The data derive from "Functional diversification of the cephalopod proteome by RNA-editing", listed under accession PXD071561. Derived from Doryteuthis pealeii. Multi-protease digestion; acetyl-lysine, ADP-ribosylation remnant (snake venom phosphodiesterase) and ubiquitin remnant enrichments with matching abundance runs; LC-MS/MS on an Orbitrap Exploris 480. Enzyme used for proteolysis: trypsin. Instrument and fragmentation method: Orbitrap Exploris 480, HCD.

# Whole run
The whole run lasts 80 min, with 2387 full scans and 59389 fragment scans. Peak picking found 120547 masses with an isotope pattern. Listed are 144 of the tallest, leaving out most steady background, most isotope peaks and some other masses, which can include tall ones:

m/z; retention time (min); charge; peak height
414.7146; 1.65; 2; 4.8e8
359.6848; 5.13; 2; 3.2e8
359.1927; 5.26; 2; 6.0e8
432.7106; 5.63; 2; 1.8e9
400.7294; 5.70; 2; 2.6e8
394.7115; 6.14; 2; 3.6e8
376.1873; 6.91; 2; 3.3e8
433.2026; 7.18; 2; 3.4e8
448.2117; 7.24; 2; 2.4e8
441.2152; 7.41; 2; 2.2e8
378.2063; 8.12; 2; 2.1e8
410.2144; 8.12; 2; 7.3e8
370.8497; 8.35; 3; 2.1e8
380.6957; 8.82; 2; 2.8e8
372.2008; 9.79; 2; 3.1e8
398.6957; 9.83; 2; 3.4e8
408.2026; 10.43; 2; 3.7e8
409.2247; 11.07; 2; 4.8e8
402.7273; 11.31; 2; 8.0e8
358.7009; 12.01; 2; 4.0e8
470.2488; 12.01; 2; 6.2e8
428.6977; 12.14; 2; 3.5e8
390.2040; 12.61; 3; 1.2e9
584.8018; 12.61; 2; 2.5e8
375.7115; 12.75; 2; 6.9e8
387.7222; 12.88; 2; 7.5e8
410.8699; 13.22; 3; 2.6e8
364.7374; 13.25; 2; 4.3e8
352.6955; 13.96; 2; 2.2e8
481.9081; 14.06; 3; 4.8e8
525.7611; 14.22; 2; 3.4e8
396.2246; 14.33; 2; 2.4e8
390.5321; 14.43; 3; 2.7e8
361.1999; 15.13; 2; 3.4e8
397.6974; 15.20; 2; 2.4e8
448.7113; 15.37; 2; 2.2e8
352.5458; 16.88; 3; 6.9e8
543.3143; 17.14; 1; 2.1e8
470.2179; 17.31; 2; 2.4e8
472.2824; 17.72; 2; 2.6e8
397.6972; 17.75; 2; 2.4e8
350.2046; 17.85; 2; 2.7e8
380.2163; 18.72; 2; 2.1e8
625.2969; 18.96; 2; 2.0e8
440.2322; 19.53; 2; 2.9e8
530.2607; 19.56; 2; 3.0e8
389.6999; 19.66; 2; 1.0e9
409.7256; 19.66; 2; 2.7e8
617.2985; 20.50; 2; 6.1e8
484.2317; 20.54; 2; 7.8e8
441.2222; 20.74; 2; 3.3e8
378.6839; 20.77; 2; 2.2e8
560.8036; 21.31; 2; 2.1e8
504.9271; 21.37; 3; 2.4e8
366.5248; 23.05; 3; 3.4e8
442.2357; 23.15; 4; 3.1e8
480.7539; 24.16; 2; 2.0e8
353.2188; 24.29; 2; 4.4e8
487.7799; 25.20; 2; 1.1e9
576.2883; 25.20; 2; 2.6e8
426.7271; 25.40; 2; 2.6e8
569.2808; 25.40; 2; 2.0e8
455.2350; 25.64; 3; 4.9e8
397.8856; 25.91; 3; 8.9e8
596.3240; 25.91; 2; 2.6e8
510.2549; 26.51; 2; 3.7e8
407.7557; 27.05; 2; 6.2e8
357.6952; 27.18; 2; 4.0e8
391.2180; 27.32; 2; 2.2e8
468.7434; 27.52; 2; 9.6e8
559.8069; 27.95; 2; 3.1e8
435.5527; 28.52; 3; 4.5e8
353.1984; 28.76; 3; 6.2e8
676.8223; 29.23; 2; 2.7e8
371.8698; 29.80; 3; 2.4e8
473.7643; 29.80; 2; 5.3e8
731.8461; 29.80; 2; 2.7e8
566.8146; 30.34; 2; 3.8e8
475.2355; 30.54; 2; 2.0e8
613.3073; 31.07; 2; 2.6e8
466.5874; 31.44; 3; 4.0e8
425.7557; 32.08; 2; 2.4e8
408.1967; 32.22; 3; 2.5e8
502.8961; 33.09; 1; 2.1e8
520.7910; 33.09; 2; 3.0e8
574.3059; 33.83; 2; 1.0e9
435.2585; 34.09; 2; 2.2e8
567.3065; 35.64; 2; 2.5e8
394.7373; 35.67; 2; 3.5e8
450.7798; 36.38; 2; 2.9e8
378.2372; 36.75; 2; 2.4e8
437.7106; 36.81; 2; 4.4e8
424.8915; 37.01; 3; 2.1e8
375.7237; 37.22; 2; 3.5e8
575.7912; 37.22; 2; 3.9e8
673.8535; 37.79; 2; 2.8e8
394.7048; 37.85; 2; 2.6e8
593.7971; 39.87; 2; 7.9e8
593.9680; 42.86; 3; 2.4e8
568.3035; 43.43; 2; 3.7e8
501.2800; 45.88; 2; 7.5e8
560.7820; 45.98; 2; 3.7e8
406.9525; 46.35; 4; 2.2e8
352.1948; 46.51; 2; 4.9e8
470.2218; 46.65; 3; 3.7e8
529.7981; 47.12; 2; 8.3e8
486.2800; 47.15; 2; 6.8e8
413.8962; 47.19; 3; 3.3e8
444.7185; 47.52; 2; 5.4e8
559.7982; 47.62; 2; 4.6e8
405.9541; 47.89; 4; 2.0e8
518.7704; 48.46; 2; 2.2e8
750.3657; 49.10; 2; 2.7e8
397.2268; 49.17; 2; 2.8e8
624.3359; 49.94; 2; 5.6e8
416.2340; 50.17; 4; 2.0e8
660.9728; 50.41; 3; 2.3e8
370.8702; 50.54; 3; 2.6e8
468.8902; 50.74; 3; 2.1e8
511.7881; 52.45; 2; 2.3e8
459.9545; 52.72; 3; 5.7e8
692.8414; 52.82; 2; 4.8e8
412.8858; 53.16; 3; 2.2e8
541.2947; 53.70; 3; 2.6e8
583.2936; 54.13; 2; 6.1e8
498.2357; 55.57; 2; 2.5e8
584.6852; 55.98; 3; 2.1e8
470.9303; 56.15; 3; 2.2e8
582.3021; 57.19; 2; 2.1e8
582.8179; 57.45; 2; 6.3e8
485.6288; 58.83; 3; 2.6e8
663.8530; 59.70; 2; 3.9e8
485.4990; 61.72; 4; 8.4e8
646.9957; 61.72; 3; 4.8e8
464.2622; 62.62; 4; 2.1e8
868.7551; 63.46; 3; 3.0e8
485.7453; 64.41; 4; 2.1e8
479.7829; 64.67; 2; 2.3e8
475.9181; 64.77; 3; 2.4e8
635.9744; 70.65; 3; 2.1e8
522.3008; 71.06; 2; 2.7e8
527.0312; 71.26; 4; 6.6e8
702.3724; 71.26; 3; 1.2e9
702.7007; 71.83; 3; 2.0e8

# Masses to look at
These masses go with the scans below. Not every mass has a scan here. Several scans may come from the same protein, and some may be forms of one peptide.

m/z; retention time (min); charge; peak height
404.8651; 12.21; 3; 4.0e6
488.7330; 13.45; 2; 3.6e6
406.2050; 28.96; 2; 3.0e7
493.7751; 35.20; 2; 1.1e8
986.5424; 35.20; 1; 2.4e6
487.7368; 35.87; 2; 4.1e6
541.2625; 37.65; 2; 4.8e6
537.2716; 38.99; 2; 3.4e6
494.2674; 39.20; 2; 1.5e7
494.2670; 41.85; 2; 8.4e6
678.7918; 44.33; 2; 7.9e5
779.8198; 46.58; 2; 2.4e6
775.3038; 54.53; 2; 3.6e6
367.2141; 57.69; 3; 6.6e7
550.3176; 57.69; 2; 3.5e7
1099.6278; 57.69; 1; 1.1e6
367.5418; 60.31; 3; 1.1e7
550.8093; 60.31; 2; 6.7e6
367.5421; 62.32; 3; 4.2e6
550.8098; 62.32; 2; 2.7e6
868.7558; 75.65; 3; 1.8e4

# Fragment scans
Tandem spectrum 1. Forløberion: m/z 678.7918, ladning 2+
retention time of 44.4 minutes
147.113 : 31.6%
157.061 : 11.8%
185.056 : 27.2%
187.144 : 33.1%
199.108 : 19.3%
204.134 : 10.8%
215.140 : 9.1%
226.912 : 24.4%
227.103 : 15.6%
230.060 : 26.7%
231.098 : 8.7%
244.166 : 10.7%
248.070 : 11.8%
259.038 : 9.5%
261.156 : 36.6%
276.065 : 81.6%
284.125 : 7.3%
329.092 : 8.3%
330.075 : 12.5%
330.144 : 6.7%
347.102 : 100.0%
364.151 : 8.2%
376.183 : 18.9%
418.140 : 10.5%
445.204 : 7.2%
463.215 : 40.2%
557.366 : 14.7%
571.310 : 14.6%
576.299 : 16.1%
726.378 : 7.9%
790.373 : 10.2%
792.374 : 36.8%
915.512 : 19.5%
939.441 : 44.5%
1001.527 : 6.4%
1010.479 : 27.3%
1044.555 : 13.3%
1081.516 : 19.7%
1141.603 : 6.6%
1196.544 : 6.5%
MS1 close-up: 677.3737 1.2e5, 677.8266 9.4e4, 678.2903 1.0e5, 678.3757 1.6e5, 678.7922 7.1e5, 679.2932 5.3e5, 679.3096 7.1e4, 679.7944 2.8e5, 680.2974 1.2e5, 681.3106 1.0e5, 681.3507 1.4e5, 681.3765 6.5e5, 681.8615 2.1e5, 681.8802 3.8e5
First choice: C(cam)DAAFDTLSDGGK
How sure: very strong
Protein: Calexcitin B (Q95P71, Doryteuthis pealeii)
Peak annotations:
m/z 347.10: b3
m/z 276.07: b2
m/z 939.44: y9
m/z 463.22: y5
m/z 792.37: y8
m/z 261.16: y3
m/z 187.14: int(TL-CO)
m/z 147.11: y1
m/z 1010.48: y10
m/z 1081.52: y11
m/z 376.18: y4
m/z 576.30: y6
m/z 248.07: a2
m/z 204.13: y2
m/z 418.14: b4
m/z 215.14: int(TL)
m/z 329.09: b3-H2O
m/z 364.15: int(FDT)
m/z 445.20: y5-H2O
m/z 1196.54: y12

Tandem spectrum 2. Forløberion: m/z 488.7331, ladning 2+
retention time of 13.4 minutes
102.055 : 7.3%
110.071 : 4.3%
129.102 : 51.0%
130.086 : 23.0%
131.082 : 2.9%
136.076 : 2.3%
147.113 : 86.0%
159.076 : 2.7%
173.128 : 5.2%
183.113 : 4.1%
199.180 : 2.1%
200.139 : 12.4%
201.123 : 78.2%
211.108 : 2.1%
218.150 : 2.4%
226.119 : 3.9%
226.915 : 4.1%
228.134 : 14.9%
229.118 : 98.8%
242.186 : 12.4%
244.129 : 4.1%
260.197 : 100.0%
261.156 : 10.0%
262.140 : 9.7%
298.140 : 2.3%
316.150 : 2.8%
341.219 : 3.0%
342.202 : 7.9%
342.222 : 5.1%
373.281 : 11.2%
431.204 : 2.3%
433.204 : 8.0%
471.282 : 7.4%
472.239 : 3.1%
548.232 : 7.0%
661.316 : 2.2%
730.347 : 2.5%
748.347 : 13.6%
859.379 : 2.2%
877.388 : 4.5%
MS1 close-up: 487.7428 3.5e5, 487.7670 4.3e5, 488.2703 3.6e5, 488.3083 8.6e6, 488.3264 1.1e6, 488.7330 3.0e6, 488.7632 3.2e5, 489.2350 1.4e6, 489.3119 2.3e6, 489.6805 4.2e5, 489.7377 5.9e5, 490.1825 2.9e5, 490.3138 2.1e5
First choice: no confident match

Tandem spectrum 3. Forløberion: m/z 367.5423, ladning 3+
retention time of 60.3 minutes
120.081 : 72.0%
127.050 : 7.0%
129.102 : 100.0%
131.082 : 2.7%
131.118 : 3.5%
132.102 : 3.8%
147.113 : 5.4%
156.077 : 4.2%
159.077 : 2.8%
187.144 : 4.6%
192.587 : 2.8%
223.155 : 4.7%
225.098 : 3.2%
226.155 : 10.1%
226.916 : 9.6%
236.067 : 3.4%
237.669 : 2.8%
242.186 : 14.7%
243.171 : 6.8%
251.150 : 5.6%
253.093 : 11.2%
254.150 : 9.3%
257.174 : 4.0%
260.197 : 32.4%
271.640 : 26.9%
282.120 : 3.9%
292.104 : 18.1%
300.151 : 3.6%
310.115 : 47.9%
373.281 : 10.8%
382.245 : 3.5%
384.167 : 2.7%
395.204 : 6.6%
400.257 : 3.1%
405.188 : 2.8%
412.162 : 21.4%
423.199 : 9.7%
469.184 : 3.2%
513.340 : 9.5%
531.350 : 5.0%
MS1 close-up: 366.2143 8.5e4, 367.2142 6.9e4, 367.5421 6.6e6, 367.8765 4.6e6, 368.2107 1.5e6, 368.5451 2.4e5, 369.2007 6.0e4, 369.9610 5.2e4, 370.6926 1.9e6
First choice: GN(deam)HLFGTLKL
How sure: strong
Protein: Calexcitin B (Q95P71, Doryteuthis pealeii)
Peak annotations:
m/z 120.08: F immonium
m/z 310.12: b3
m/z 260.20: y2
m/z 292.10: b3-H2O
m/z 242.19: y2-H2O
m/z 253.09: int(N(deam)H)
m/z 373.28: y3
m/z 423.20: b4
m/z 513.34: y5-H2O
m/z 243.17: y2-NH3
m/z 395.20: a4
m/z 251.15: int(HL)
m/z 531.35: y5
m/z 223.16: int(HL-CO)
m/z 187.14: y3++
m/z 257.17: y5-H2O++
m/z 282.12: a3
m/z 132.10: y1
m/z 225.10: int(N(deam)H-CO)
m/z 400.26: int(GTLK)
m/z 405.19: b4-H2O
m/z 159.08: int(GT)
m/z 237.67: y4++
m/z 131.08: int(GT-CO)

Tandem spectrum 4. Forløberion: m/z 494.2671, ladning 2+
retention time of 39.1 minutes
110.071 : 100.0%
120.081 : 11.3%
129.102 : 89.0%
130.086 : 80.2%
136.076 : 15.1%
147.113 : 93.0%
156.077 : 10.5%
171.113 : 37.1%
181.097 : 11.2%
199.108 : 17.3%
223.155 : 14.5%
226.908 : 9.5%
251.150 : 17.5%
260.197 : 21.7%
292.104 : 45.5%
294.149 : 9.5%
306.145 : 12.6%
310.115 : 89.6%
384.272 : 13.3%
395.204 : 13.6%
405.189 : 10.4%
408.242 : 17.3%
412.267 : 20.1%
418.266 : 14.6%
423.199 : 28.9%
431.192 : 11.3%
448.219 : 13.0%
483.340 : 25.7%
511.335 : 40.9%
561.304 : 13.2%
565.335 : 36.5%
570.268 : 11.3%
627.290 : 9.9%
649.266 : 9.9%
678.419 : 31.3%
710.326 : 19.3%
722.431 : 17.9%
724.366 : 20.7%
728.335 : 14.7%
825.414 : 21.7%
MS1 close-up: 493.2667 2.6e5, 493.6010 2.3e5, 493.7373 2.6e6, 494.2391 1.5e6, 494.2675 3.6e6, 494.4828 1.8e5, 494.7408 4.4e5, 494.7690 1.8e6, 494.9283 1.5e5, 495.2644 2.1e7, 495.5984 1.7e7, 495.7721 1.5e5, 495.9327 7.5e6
Against scan 3, this peptide measures about 113.09 Da lighter. Shared peaks include that scan's b3 and b4. Moved by the same mass: scan 3's y2 to 147.11 (y1 here), y3 to 260.20 (y2 here), y5 to 418.27 (y4 here).
First choice: GN(deam)HLFGTLK
How sure: very strong
Protein: Calexcitin B (Q95P71, Doryteuthis pealeii)
Peak annotations:
m/z 110.07: H immonium
m/z 147.11: y1
m/z 310.12: b3
m/z 129.10: y1-H2O
m/z 130.09: y1-NH3
m/z 292.10: b3-H2O
m/z 565.34: y5
m/z 678.42: y6
m/z 423.20: b4
m/z 260.20: y2
m/z 710.33: b7-H2O
m/z 251.15: int(HL)
m/z 408.24: y7++
m/z 728.34: b7
m/z 418.27: y4
m/z 223.16: int(HL-CO)
m/z 395.20: a4
m/z 306.15: int(FGT)
m/z 570.27: b5
m/z 120.08: F immonium
m/z 405.19: b4-H2O
m/z 627.29: b6

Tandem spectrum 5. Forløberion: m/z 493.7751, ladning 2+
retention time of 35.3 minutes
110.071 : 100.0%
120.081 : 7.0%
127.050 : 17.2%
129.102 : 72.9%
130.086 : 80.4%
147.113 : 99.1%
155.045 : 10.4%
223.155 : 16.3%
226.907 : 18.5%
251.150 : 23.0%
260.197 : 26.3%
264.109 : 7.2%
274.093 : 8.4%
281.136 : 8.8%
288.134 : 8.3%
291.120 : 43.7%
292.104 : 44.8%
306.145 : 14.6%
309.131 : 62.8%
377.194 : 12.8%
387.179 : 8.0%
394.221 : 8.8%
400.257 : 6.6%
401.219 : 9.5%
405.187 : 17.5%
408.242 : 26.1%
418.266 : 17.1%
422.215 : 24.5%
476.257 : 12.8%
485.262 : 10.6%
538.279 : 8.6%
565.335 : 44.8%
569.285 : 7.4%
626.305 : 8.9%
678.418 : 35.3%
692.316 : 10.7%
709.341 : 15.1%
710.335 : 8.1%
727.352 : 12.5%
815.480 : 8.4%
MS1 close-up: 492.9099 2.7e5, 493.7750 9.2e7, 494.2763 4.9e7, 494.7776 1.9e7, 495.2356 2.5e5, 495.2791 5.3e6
Relative to scan 4, the neutral mass is about 0.98 Da lighter. Shared peaks include scan 4's y1, y2, y4, y5, y6 and y7++. Moved by the same mass: scan 4's b3 to 309.13, b4 to 422.22, b5 to 569.29, b6 to 626.31, b7 to 727.35.
First choice: GNHLFGTLK
How sure: very strong
Protein: Calexcitin B (Q95P71, Doryteuthis pealeii)
Peak annotations:
m/z 110.07: H immonium
m/z 147.11: y1
m/z 130.09: y1-NH3
m/z 129.10: y1-H2O
m/z 309.13: b3
m/z 565.34: y5
m/z 292.10: b3-NH3
m/z 291.12: b3-H2O
m/z 678.42: y6
m/z 260.20: y2
m/z 408.24: y7++
m/z 422.22: b4
m/z 251.15: int(HL)
m/z 405.19: b4-NH3
m/z 418.27: y4
m/z 223.16: int(HL-CO)
m/z 709.34: b7-H2O
m/z 306.15: int(FGT)
m/z 727.35: b7
m/z 485.26: precursor-NH3++
m/z 155.05: b2-NH3
m/z 626.31: b6
m/z 281.14: a3
m/z 394.22: a4
m/z 815.48: y7
m/z 288.13: int(FGT-H2O)
m/z 569.29: b5
m/z 120.08: F immonium
m/z 400.26: y4-H2O

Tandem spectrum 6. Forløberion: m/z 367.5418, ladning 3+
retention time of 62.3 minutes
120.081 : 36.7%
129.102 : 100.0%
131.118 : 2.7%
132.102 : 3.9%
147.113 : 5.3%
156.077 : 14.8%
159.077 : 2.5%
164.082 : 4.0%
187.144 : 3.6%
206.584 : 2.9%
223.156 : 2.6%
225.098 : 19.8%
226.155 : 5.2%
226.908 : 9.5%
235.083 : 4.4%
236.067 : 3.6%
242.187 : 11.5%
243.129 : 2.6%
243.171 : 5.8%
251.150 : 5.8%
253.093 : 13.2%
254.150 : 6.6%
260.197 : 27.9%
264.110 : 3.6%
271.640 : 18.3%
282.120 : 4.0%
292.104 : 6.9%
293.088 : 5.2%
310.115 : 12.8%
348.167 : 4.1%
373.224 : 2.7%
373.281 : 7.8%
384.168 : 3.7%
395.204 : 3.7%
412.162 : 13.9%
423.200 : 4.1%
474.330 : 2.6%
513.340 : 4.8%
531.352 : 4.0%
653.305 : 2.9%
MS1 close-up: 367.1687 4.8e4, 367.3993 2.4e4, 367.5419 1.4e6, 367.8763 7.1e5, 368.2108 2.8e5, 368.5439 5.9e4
The same precursor as scan 3, but 2 min later. Recurring here: scan 3's b3, b4, y1, y2, y3, y3++ and y5.
First choice: GN(deam)HLFGTLKL
How sure: strong
Protein: Calexcitin B (Q95P71, Doryteuthis pealeii)
Peak annotations:
m/z 120.08: F immonium
m/z 260.20: y2
m/z 310.12: b3
m/z 242.19: y2-H2O
m/z 373.28: y3
m/z 292.10: b3-H2O
m/z 243.17: y2-NH3
m/z 293.09: b3-NH3
m/z 513.34: y5-H2O
m/z 423.20: b4
m/z 531.35: y5
m/z 282.12: a3
m/z 132.10: y1
m/z 395.20: a4
m/z 187.14: y3++
m/z 474.33: y4

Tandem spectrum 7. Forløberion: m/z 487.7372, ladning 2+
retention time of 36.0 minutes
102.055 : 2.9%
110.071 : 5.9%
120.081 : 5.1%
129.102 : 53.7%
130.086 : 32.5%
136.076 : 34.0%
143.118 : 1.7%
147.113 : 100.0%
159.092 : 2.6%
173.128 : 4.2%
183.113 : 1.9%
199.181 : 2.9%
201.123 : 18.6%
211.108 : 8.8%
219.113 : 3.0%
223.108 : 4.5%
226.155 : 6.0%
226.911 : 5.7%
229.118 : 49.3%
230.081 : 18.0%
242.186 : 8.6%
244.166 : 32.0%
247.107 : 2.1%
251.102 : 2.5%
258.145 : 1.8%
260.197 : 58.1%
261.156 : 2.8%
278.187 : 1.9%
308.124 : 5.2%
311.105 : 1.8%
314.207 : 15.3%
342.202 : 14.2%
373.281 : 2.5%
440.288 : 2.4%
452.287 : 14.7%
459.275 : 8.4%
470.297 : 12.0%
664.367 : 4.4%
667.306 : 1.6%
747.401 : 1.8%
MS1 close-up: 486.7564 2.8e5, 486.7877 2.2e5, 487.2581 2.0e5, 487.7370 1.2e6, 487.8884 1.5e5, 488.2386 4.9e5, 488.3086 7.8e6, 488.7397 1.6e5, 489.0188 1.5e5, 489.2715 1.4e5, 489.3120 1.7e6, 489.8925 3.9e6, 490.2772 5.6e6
First choice: YM(ox)SYGIPK
How sure: very weak
Protein: Calexcitin B (Q95P71, Doryteuthis pealeii), if the peptide is right
Peak annotations:
m/z 147.11: y1
m/z 129.10: y1-H2O
m/z 136.08: Y immonium
m/z 130.09: y1-NH3
m/z 244.17: y2
m/z 226.16: y2-H2O
m/z 308.12: int(SYG)
m/z 664.37: y6
m/z 247.11: b2-CH4SO
m/z 747.40: y7-CH4SO
m/z 311.11: b2
m/z 667.31: b6-CH4SO

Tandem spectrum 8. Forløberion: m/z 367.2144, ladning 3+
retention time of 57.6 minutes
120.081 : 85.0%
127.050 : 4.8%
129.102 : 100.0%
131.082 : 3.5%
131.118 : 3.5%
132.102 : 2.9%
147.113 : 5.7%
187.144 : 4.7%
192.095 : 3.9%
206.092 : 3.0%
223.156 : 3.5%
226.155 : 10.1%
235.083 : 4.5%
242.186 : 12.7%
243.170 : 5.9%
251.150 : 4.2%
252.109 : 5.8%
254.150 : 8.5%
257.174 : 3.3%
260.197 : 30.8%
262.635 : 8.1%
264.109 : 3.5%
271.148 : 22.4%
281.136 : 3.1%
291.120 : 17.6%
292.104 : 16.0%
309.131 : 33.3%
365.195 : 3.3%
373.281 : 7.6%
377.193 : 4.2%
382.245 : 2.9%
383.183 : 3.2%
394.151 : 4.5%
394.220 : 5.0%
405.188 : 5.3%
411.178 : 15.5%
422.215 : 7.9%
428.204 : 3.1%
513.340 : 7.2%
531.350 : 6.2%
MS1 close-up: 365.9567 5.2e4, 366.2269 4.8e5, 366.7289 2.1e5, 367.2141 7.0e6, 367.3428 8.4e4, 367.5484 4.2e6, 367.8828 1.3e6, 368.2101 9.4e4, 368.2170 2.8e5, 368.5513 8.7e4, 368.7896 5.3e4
Against scan 6, the neutral mass is about 0.98 Da lighter. The peaks in common include scan 6's y1, y2, y3, y3++ and y5. Shifted by that mass: that scan's b3 to 309.13, b4 to 422.22.
First choice: GNHLFGTLKL
How sure: very strong
Protein: Calexcitin B (Q95P71, Doryteuthis pealeii)
Peak annotations:
m/z 120.08: F immonium
m/z 309.13: b3
m/z 260.20: y2
m/z 291.12: b3-H2O
m/z 292.10: b3-NH3
m/z 242.19: y2-H2O
m/z 422.22: b4
m/z 373.28: y3
m/z 513.34: y5-H2O
m/z 531.35: y5
m/z 243.17: y2-NH3
m/z 252.11: int(NH)
m/z 405.19: b4-NH3
m/z 394.22: a4
m/z 187.14: y3++
m/z 251.15: int(HL)
m/z 223.16: int(HL-CO)
m/z 257.17: y5-H2O++
m/z 365.20: int(NHL)
m/z 281.14: a3
m/z 132.10: y1

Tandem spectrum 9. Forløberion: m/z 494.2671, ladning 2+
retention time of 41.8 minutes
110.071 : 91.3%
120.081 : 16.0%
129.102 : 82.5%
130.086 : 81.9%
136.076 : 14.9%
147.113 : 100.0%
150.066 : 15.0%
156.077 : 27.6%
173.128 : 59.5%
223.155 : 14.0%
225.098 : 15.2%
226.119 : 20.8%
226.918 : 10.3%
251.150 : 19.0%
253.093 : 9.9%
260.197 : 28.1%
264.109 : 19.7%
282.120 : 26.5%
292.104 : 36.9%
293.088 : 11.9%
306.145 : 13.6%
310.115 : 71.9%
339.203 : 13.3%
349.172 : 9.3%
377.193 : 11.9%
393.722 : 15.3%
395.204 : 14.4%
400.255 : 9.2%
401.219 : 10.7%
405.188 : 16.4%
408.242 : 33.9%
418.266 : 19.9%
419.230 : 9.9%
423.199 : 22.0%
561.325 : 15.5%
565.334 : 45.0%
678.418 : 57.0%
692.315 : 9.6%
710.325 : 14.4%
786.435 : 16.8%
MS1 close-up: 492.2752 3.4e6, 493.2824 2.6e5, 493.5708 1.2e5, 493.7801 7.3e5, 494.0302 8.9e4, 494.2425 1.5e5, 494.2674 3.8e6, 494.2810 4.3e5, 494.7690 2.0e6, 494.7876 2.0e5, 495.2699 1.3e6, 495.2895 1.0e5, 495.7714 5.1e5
Same precursor as scan 4, but 3 min later. Shared peaks include that scan's b3, b4, y1, y2, y4, y5, y6 and y7++.
First choice: GN(deam)HLFGTLK
How sure: strong
Protein: Calexcitin B (Q95P71, Doryteuthis pealeii)
Peak annotations:
m/z 147.11: y1
m/z 110.07: H immonium
m/z 129.10: y1-H2O
m/z 130.09: y1-NH3
m/z 310.12: b3
m/z 678.42: y6
m/z 565.33: y5
m/z 292.10: b3-H2O
m/z 408.24: y7++
m/z 260.20: y2
m/z 282.12: a3
m/z 423.20: b4
m/z 418.27: y4
m/z 251.15: int(HL)
m/z 405.19: b4-H2O
m/z 120.08: F immonium
m/z 225.10: int(N(deam)H-CO)
m/z 710.33: b7-H2O
m/z 395.20: a4
m/z 223.16: int(HL-CO)
m/z 306.15: int(FGT)
m/z 293.09: b3-NH3
m/z 253.09: int(N(deam)H)
m/z 419.23: int(LFGT)
m/z 400.26: y4-H2O

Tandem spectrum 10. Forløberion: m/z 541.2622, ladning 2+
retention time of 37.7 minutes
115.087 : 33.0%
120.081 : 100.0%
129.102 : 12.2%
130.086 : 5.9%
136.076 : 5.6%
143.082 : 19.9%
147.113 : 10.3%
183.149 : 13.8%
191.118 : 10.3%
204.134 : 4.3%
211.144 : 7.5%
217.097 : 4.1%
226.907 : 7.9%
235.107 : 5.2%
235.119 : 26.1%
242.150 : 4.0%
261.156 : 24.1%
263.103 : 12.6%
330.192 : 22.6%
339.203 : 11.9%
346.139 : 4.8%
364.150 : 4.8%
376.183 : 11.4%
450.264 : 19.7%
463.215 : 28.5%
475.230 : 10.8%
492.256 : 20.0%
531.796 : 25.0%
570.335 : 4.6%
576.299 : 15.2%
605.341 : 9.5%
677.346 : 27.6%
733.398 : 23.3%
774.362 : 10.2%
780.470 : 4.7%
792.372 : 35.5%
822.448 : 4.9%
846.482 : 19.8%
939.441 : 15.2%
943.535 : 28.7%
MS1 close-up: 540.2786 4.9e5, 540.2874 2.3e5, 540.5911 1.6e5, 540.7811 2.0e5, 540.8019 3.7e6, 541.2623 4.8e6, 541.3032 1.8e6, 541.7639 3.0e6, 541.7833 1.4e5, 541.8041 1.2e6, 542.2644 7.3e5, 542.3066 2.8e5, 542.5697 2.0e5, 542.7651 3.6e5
Against scan 1, this peptide measures about 275.06 Da lighter. Shared peaks include scan 1's y1, y2, y3, y4, y5, y6, y8 and y9. Shifted by that mass: that scan's b4 to 143.08 (b2 here).
First choice: AAFDTLSDGGK
How sure: very strong
Protein: Calexcitin B (Q95P71, Doryteuthis pealeii)
Peak annotations:
m/z 120.08: F immonium
m/z 792.37: y8
m/z 115.09: a2
m/z 463.22: y5
m/z 677.35: y7
m/z 261.16: y3
m/z 143.08: b2
m/z 576.30: y6
m/z 939.44: y9
m/z 263.10: int(FD)
m/z 129.10: y1-H2O
m/z 376.18: y4
m/z 147.11: y1
m/z 774.36: y8-H2O
m/z 130.09: y1-NH3
m/z 235.11: int(FD-CO)
m/z 364.15: int(FDT)
m/z 346.14: int(FDT-H2O)
m/z 204.13: y2

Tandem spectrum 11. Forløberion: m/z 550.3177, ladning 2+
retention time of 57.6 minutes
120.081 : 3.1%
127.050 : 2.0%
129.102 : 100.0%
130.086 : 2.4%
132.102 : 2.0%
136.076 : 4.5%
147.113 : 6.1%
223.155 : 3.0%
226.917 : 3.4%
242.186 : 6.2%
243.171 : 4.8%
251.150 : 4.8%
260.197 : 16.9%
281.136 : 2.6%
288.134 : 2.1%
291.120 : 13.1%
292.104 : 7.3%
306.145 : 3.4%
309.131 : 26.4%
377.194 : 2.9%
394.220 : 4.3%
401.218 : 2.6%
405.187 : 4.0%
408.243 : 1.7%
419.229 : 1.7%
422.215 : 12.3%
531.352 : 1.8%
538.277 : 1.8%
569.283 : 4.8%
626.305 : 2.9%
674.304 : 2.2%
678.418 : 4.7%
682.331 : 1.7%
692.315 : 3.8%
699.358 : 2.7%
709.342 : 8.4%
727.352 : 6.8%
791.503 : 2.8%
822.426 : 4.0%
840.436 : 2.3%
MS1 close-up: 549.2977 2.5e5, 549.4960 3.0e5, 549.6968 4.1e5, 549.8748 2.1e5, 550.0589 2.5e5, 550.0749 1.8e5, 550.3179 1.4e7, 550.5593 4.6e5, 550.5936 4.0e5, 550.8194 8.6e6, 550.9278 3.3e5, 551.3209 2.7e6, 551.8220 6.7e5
The same neutral mass as scan 8, at another charge and at about the same time. Recurring here: scan 8's b3, b4, y1, y2 and y5.
First choice: GNHLFGTLKL
How sure: very strong
Protein: Calexcitin B (Q95P71, Doryteuthis pealeii)
Peak annotations:
m/z 309.13: b3
m/z 260.20: y2
m/z 291.12: b3-H2O
m/z 422.22: b4
m/z 709.34: b7-H2O
m/z 292.10: b3-NH3
m/z 727.35: b7
m/z 242.19: y2-H2O
m/z 243.17: y2-NH3
m/z 569.28: b5
m/z 251.15: int(HL)
m/z 678.42: y6
m/z 394.22: a4
m/z 822.43: b8-H2O
m/z 405.19: b4-NH3
m/z 306.15: int(FGT)
m/z 120.08: F immonium
m/z 223.16: int(HL-CO)
m/z 626.31: b6
m/z 791.50: y7
m/z 699.36: a7
m/z 281.14: a3
m/z 840.44: b8
m/z 288.13: int(FGT-H2O)
m/z 132.10: y1
m/z 531.35: y5
m/z 419.23: int(LFGT)

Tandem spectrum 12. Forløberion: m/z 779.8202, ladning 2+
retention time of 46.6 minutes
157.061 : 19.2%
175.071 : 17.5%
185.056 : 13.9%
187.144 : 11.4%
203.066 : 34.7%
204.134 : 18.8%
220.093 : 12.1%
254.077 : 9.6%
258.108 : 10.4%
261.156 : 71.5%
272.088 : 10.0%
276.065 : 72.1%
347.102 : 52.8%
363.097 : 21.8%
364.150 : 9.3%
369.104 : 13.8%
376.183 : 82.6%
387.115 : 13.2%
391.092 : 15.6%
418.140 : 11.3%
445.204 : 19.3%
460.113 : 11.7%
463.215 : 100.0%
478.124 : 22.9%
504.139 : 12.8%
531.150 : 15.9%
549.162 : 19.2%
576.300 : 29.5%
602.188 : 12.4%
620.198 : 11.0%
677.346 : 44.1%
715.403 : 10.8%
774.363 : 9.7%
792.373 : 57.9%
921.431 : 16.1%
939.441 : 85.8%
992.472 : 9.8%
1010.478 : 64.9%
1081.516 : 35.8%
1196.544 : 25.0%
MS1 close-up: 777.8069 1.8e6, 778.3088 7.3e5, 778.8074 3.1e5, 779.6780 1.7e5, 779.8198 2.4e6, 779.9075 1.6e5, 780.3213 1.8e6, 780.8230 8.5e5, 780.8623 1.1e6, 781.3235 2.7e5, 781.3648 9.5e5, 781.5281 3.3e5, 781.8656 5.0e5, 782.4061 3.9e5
Relative to scan 1, this peptide measures about 202.06 Da heavier. Recurring here: scan 1's y4, y5, y6, y8, y9, y10, y11 and y12. Shifted by that mass: scan 1's b2 to 478.12 (b4 here), b3 to 549.16 (b5 here), b4 to 620.20 (b6 here).
First choice: SDC(cam)DAAFDTLSDGGK
How sure: very strong
Protein: Calexcitin B (Q95P71, Doryteuthis pealeii)
Peak annotations:
m/z 463.22: y5
m/z 939.44: y9
m/z 376.18: y4
m/z 276.07: int(DC(cam))
m/z 261.16: y3
m/z 1010.48: y10
m/z 792.37: y8
m/z 347.10: int(C(cam)DA)
m/z 677.35: y7
m/z 1081.52: y11
m/z 203.07: b2
m/z 576.30: y6
m/z 1196.54: y12
m/z 478.12: b4
m/z 363.10: b3
m/z 445.20: y5-H2O
m/z 549.16: b5
m/z 204.13: y2
m/z 175.07: a2
m/z 921.43: y9-H2O
m/z 531.15: b5-H2O
m/z 391.09: int(DC(cam)D)
m/z 185.06: b2-H2O
m/z 602.19: b6-H2O
m/z 460.11: b4-H2O
m/z 418.14: int(C(cam)DAA)
m/z 620.20: b6
m/z 258.11: int(DAA)
m/z 992.47: y10-H2O
m/z 774.36: y8-H2O
m/z 364.15: int(FDT)

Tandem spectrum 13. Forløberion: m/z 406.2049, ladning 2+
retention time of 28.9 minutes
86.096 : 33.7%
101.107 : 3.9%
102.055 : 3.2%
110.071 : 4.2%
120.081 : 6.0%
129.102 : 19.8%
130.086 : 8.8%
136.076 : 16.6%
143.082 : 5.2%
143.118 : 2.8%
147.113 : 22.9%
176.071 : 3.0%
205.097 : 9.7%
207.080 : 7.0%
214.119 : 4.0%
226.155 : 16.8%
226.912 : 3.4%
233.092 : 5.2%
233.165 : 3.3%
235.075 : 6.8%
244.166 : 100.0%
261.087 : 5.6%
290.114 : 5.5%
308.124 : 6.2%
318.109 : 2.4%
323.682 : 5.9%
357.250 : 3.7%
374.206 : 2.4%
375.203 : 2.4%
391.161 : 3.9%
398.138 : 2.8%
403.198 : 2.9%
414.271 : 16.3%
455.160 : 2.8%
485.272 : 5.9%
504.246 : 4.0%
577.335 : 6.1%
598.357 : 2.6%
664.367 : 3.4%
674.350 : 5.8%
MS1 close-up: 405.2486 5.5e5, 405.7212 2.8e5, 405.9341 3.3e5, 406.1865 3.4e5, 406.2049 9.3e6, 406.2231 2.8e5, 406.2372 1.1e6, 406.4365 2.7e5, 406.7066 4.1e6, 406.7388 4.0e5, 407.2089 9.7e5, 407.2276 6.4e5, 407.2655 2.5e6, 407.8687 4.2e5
First choice: M(ox)SYGIPK
How sure: very strong
Protein: Calexcitin B (Q95P71, Doryteuthis pealeii)
Peak annotations:
m/z 244.17: y2
m/z 86.10: L/I immonium
m/z 147.11: y1
m/z 129.10: y1-H2O
m/z 226.16: y2-H2O
m/z 136.08: Y immonium
m/z 414.27: y4
m/z 130.09: y1-NH3
m/z 207.08: a2
m/z 235.08: b2
m/z 308.12: int(SYG)
m/z 577.34: y5
m/z 323.68: y6-H2O++
m/z 290.11: int(SYG-H2O)
m/z 504.25: b5-CH4SO
m/z 391.16: b4-CH4SO
m/z 101.11: K immonium
m/z 357.25: y3
m/z 664.37: y6
m/z 398.14: b3
m/z 455.16: b4
m/z 374.21: precursor-CH4SO++

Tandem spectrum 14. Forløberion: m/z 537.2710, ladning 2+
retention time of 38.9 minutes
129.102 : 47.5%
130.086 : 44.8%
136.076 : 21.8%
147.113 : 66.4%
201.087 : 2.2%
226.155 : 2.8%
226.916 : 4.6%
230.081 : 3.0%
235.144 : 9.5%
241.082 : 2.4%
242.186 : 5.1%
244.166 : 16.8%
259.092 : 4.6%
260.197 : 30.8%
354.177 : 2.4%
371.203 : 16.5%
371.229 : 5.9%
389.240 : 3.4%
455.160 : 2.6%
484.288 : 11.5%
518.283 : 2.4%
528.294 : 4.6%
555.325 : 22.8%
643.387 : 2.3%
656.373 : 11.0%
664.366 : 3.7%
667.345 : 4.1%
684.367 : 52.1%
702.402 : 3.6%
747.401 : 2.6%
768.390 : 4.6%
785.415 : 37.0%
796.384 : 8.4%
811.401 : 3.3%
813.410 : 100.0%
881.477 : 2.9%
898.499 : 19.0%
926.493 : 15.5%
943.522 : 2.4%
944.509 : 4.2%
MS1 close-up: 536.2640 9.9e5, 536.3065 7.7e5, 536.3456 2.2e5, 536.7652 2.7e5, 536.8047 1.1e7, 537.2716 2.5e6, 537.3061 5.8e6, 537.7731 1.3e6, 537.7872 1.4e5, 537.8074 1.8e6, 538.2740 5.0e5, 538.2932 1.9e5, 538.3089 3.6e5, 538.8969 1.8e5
First choice: M(ox)SHALEEIK
How sure: moderate
Peak annotations:
m/z 147.11: y1
m/z 129.10: y1-H2O
m/z 130.09: y1-NH3
m/z 260.20: y2
m/z 926.49: y8
m/z 371.23: y3-H2O
m/z 242.19: y2-H2O
m/z 702.40: y6
m/z 389.24: y3
m/z 518.28: y4

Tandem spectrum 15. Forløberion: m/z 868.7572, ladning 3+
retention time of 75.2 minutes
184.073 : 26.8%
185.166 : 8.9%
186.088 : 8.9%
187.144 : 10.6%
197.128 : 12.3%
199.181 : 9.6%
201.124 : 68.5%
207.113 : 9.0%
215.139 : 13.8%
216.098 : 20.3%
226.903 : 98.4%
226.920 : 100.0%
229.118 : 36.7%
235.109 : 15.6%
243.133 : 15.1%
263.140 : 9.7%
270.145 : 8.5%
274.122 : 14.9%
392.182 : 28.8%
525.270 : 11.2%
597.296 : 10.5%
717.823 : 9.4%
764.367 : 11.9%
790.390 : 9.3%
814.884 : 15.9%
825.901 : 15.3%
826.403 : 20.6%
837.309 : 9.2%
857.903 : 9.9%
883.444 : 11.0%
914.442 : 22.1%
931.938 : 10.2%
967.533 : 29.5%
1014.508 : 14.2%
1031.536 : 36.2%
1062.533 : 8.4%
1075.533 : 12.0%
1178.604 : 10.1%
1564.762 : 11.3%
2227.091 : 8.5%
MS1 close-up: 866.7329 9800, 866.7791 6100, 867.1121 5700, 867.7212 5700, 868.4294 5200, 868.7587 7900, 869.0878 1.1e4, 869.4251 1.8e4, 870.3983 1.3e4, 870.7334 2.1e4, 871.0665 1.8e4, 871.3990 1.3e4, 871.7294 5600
First choice: unassigned

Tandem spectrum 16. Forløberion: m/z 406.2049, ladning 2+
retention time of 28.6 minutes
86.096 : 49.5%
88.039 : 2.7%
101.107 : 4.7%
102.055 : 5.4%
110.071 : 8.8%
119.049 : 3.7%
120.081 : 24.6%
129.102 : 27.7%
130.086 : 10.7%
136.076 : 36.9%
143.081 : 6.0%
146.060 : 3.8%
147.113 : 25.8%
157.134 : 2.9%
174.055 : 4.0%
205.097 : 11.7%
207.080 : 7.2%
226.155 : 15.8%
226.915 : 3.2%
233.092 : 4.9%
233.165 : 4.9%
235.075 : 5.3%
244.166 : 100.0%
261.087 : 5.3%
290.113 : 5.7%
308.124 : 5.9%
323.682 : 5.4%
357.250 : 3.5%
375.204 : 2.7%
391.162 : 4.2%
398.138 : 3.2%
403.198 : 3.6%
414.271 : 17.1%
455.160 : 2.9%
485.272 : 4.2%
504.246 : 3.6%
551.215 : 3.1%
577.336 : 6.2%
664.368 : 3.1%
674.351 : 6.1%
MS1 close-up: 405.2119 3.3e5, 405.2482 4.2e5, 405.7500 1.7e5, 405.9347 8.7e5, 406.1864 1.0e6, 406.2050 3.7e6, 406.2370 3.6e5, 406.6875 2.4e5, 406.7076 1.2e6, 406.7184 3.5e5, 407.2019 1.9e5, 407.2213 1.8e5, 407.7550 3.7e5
Same precursor as scan 13 and at about the same time. Recurring here: scan 13's b3, b4, y1, y2, y3, y4, y5 and y6.
First choice: M(ox)SYGIPK
How sure: very strong
Protein: Calexcitin B (Q95P71, Doryteuthis pealeii)
Peak annotations:
m/z 244.17: y2
m/z 86.10: L/I immonium
m/z 136.08: Y immonium
m/z 129.10: y1-H2O
m/z 147.11: y1
m/z 414.27: y4
m/z 226.16: y2-H2O
m/z 130.09: y1-NH3
m/z 207.08: a2
m/z 577.34: y5
m/z 308.12: int(SYG)
m/z 290.11: int(SYG-H2O)
m/z 323.68: y6-H2O++
m/z 235.08: b2
m/z 101.11: K immonium
m/z 391.16: b4-CH4SO
m/z 504.25: b5-CH4SO
m/z 357.25: y3
m/z 398.14: b3
m/z 664.37: y6
m/z 455.16: b4

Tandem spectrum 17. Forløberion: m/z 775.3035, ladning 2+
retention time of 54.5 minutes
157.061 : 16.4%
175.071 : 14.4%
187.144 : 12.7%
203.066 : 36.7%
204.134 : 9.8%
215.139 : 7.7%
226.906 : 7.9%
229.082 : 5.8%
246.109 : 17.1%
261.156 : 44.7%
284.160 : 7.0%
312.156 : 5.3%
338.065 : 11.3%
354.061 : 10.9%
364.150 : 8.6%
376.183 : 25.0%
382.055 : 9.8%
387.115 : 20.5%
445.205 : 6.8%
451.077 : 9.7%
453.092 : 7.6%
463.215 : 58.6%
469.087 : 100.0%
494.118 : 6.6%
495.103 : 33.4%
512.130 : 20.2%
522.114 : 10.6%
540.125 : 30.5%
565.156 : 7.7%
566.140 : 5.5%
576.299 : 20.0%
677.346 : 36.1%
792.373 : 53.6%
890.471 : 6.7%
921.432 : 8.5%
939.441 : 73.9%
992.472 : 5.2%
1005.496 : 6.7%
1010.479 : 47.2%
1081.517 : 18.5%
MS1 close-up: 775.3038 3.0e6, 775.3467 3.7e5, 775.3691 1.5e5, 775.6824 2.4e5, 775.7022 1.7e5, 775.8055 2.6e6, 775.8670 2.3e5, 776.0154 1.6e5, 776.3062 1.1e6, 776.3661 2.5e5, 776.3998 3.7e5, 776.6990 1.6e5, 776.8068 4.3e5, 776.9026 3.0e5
Relative to scan 12, the neutral mass is about 9.03 Da lighter. Recurring here: scan 12's y4, y5, y6, y7, y8, y9, y10 and y11. Moved by the same mass: that scan's b3 to 354.06, b4 to 469.09, b5 to 540.13.
First choice: SDC(triox)DAAFDTLSDGGK
How sure: strong
Protein: Calexcitin B (Q95P71, Doryteuthis pealeii)
Peak annotations:
m/z 469.09: b4
m/z 939.44: y9
m/z 463.22: y5
m/z 792.37: y8
m/z 1010.48: y10
m/z 261.16: y3
m/z 203.07: b2
m/z 677.35: y7
m/z 540.13: b5
m/z 376.18: y4
m/z 512.13: a5
m/z 576.30: y6
m/z 1081.52: y11
m/z 175.07: a2
m/z 187.14: int(TL-CO)
m/z 338.07: int(C(triox)DA)
m/z 354.06: b3
m/z 522.11: b5-H2O
m/z 204.13: y2
m/z 382.06: int(DC(triox)D)
m/z 451.08: b4-H2O
m/z 364.15: int(FDT)
m/z 921.43: y9-H2O
m/z 215.14: int(TL)
m/z 453.09: int(DC(triox)DA)
m/z 445.21: y5-H2O
m/z 992.47: y10-H2O

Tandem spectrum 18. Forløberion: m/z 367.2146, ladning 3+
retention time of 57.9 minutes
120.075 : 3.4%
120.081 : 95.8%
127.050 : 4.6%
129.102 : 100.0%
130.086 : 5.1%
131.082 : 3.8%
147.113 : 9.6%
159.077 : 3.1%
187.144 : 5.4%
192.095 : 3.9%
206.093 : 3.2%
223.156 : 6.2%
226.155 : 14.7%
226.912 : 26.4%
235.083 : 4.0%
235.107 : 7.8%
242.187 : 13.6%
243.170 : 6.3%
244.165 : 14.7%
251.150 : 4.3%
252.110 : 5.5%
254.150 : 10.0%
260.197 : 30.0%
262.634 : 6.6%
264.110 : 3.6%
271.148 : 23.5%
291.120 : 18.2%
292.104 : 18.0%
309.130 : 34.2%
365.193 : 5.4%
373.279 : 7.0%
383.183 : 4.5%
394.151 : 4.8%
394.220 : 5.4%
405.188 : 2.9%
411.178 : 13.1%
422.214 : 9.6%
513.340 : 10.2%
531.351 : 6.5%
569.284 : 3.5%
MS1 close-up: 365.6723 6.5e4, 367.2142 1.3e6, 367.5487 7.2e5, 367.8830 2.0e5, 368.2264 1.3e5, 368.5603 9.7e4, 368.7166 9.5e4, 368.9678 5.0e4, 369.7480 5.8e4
The same precursor as scan 8 and at about the same time. Shared peaks include that scan's b3, b4, y2, y3, y3++ and y5.
First choice: GNHLFGTLKL
How sure: very strong
Protein: Calexcitin B (Q95P71, Doryteuthis pealeii)
Peak annotations:
m/z 120.08: F immonium
m/z 309.13: b3
m/z 260.20: y2
m/z 291.12: b3-H2O
m/z 292.10: b3-NH3
m/z 242.19: y2-H2O
m/z 513.34: y5-H2O
m/z 422.21: b4
m/z 373.28: y3
m/z 531.35: y5
m/z 243.17: y2-NH3
m/z 223.16: int(HL-CO)
m/z 252.11: int(NH)
m/z 394.22: a4
m/z 365.19: int(NHL)
m/z 187.14: y3++
m/z 251.15: int(HL)
m/z 131.08: int(GT-CO)
m/z 569.28: b5
m/z 159.08: int(GT)
m/z 405.19: b4-NH3

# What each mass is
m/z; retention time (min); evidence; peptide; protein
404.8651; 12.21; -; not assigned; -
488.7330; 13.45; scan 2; not assigned; -
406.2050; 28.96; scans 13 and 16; M(ox)SYGIPK; Calexcitin B (Q95P71)
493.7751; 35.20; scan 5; GNHLFGTLK; Calexcitin B (Q95P71)
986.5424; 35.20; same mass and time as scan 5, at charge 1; GNHLFGTLK; Calexcitin B (Q95P71)
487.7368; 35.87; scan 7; YM(ox)SYGIPK (only a guess); Calexcitin B (Q95P71), if the peptide is right
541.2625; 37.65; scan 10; AAFDTLSDGGK; Calexcitin B (Q95P71)
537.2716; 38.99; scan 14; M(ox)SHALEEIK (uncertain); -
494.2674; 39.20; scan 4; GN(deam)HLFGTLK; Calexcitin B (Q95P71)
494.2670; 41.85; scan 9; GN(deam)HLFGTLK; Calexcitin B (Q95P71)
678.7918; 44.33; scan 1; C(cam)DAAFDTLSDGGK; Calexcitin B (Q95P71)
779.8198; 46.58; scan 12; SDC(cam)DAAFDTLSDGGK; Calexcitin B (Q95P71)
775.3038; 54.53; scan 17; SDC(triox)DAAFDTLSDGGK; Calexcitin B (Q95P71)
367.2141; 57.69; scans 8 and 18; GNHLFGTLKL; Calexcitin B (Q95P71)
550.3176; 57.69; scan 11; GNHLFGTLKL; Calexcitin B (Q95P71)
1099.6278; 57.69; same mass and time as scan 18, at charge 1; GNHLFGTLKL; Calexcitin B (Q95P71)
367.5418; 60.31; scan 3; GN(deam)HLFGTLKL; Calexcitin B (Q95P71)
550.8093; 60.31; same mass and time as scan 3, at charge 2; GN(deam)HLFGTLKL; Calexcitin B (Q95P71)
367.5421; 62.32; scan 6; GN(deam)HLFGTLKL; Calexcitin B (Q95P71)
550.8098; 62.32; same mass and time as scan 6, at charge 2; GN(deam)HLFGTLKL; Calexcitin B (Q95P71)
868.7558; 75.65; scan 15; not assigned; -

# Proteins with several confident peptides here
- Scans 1, 3, 4, 5, 6, 8, 9, 10, 11, 12, 13, 16, 17 and 18: 6 peptides of Calexcitin B (Q95P71, Doryteuthis pealeii). These scans cover residues 136-157 and 182-191 of its 191 residues. Scan 7 may belong here too.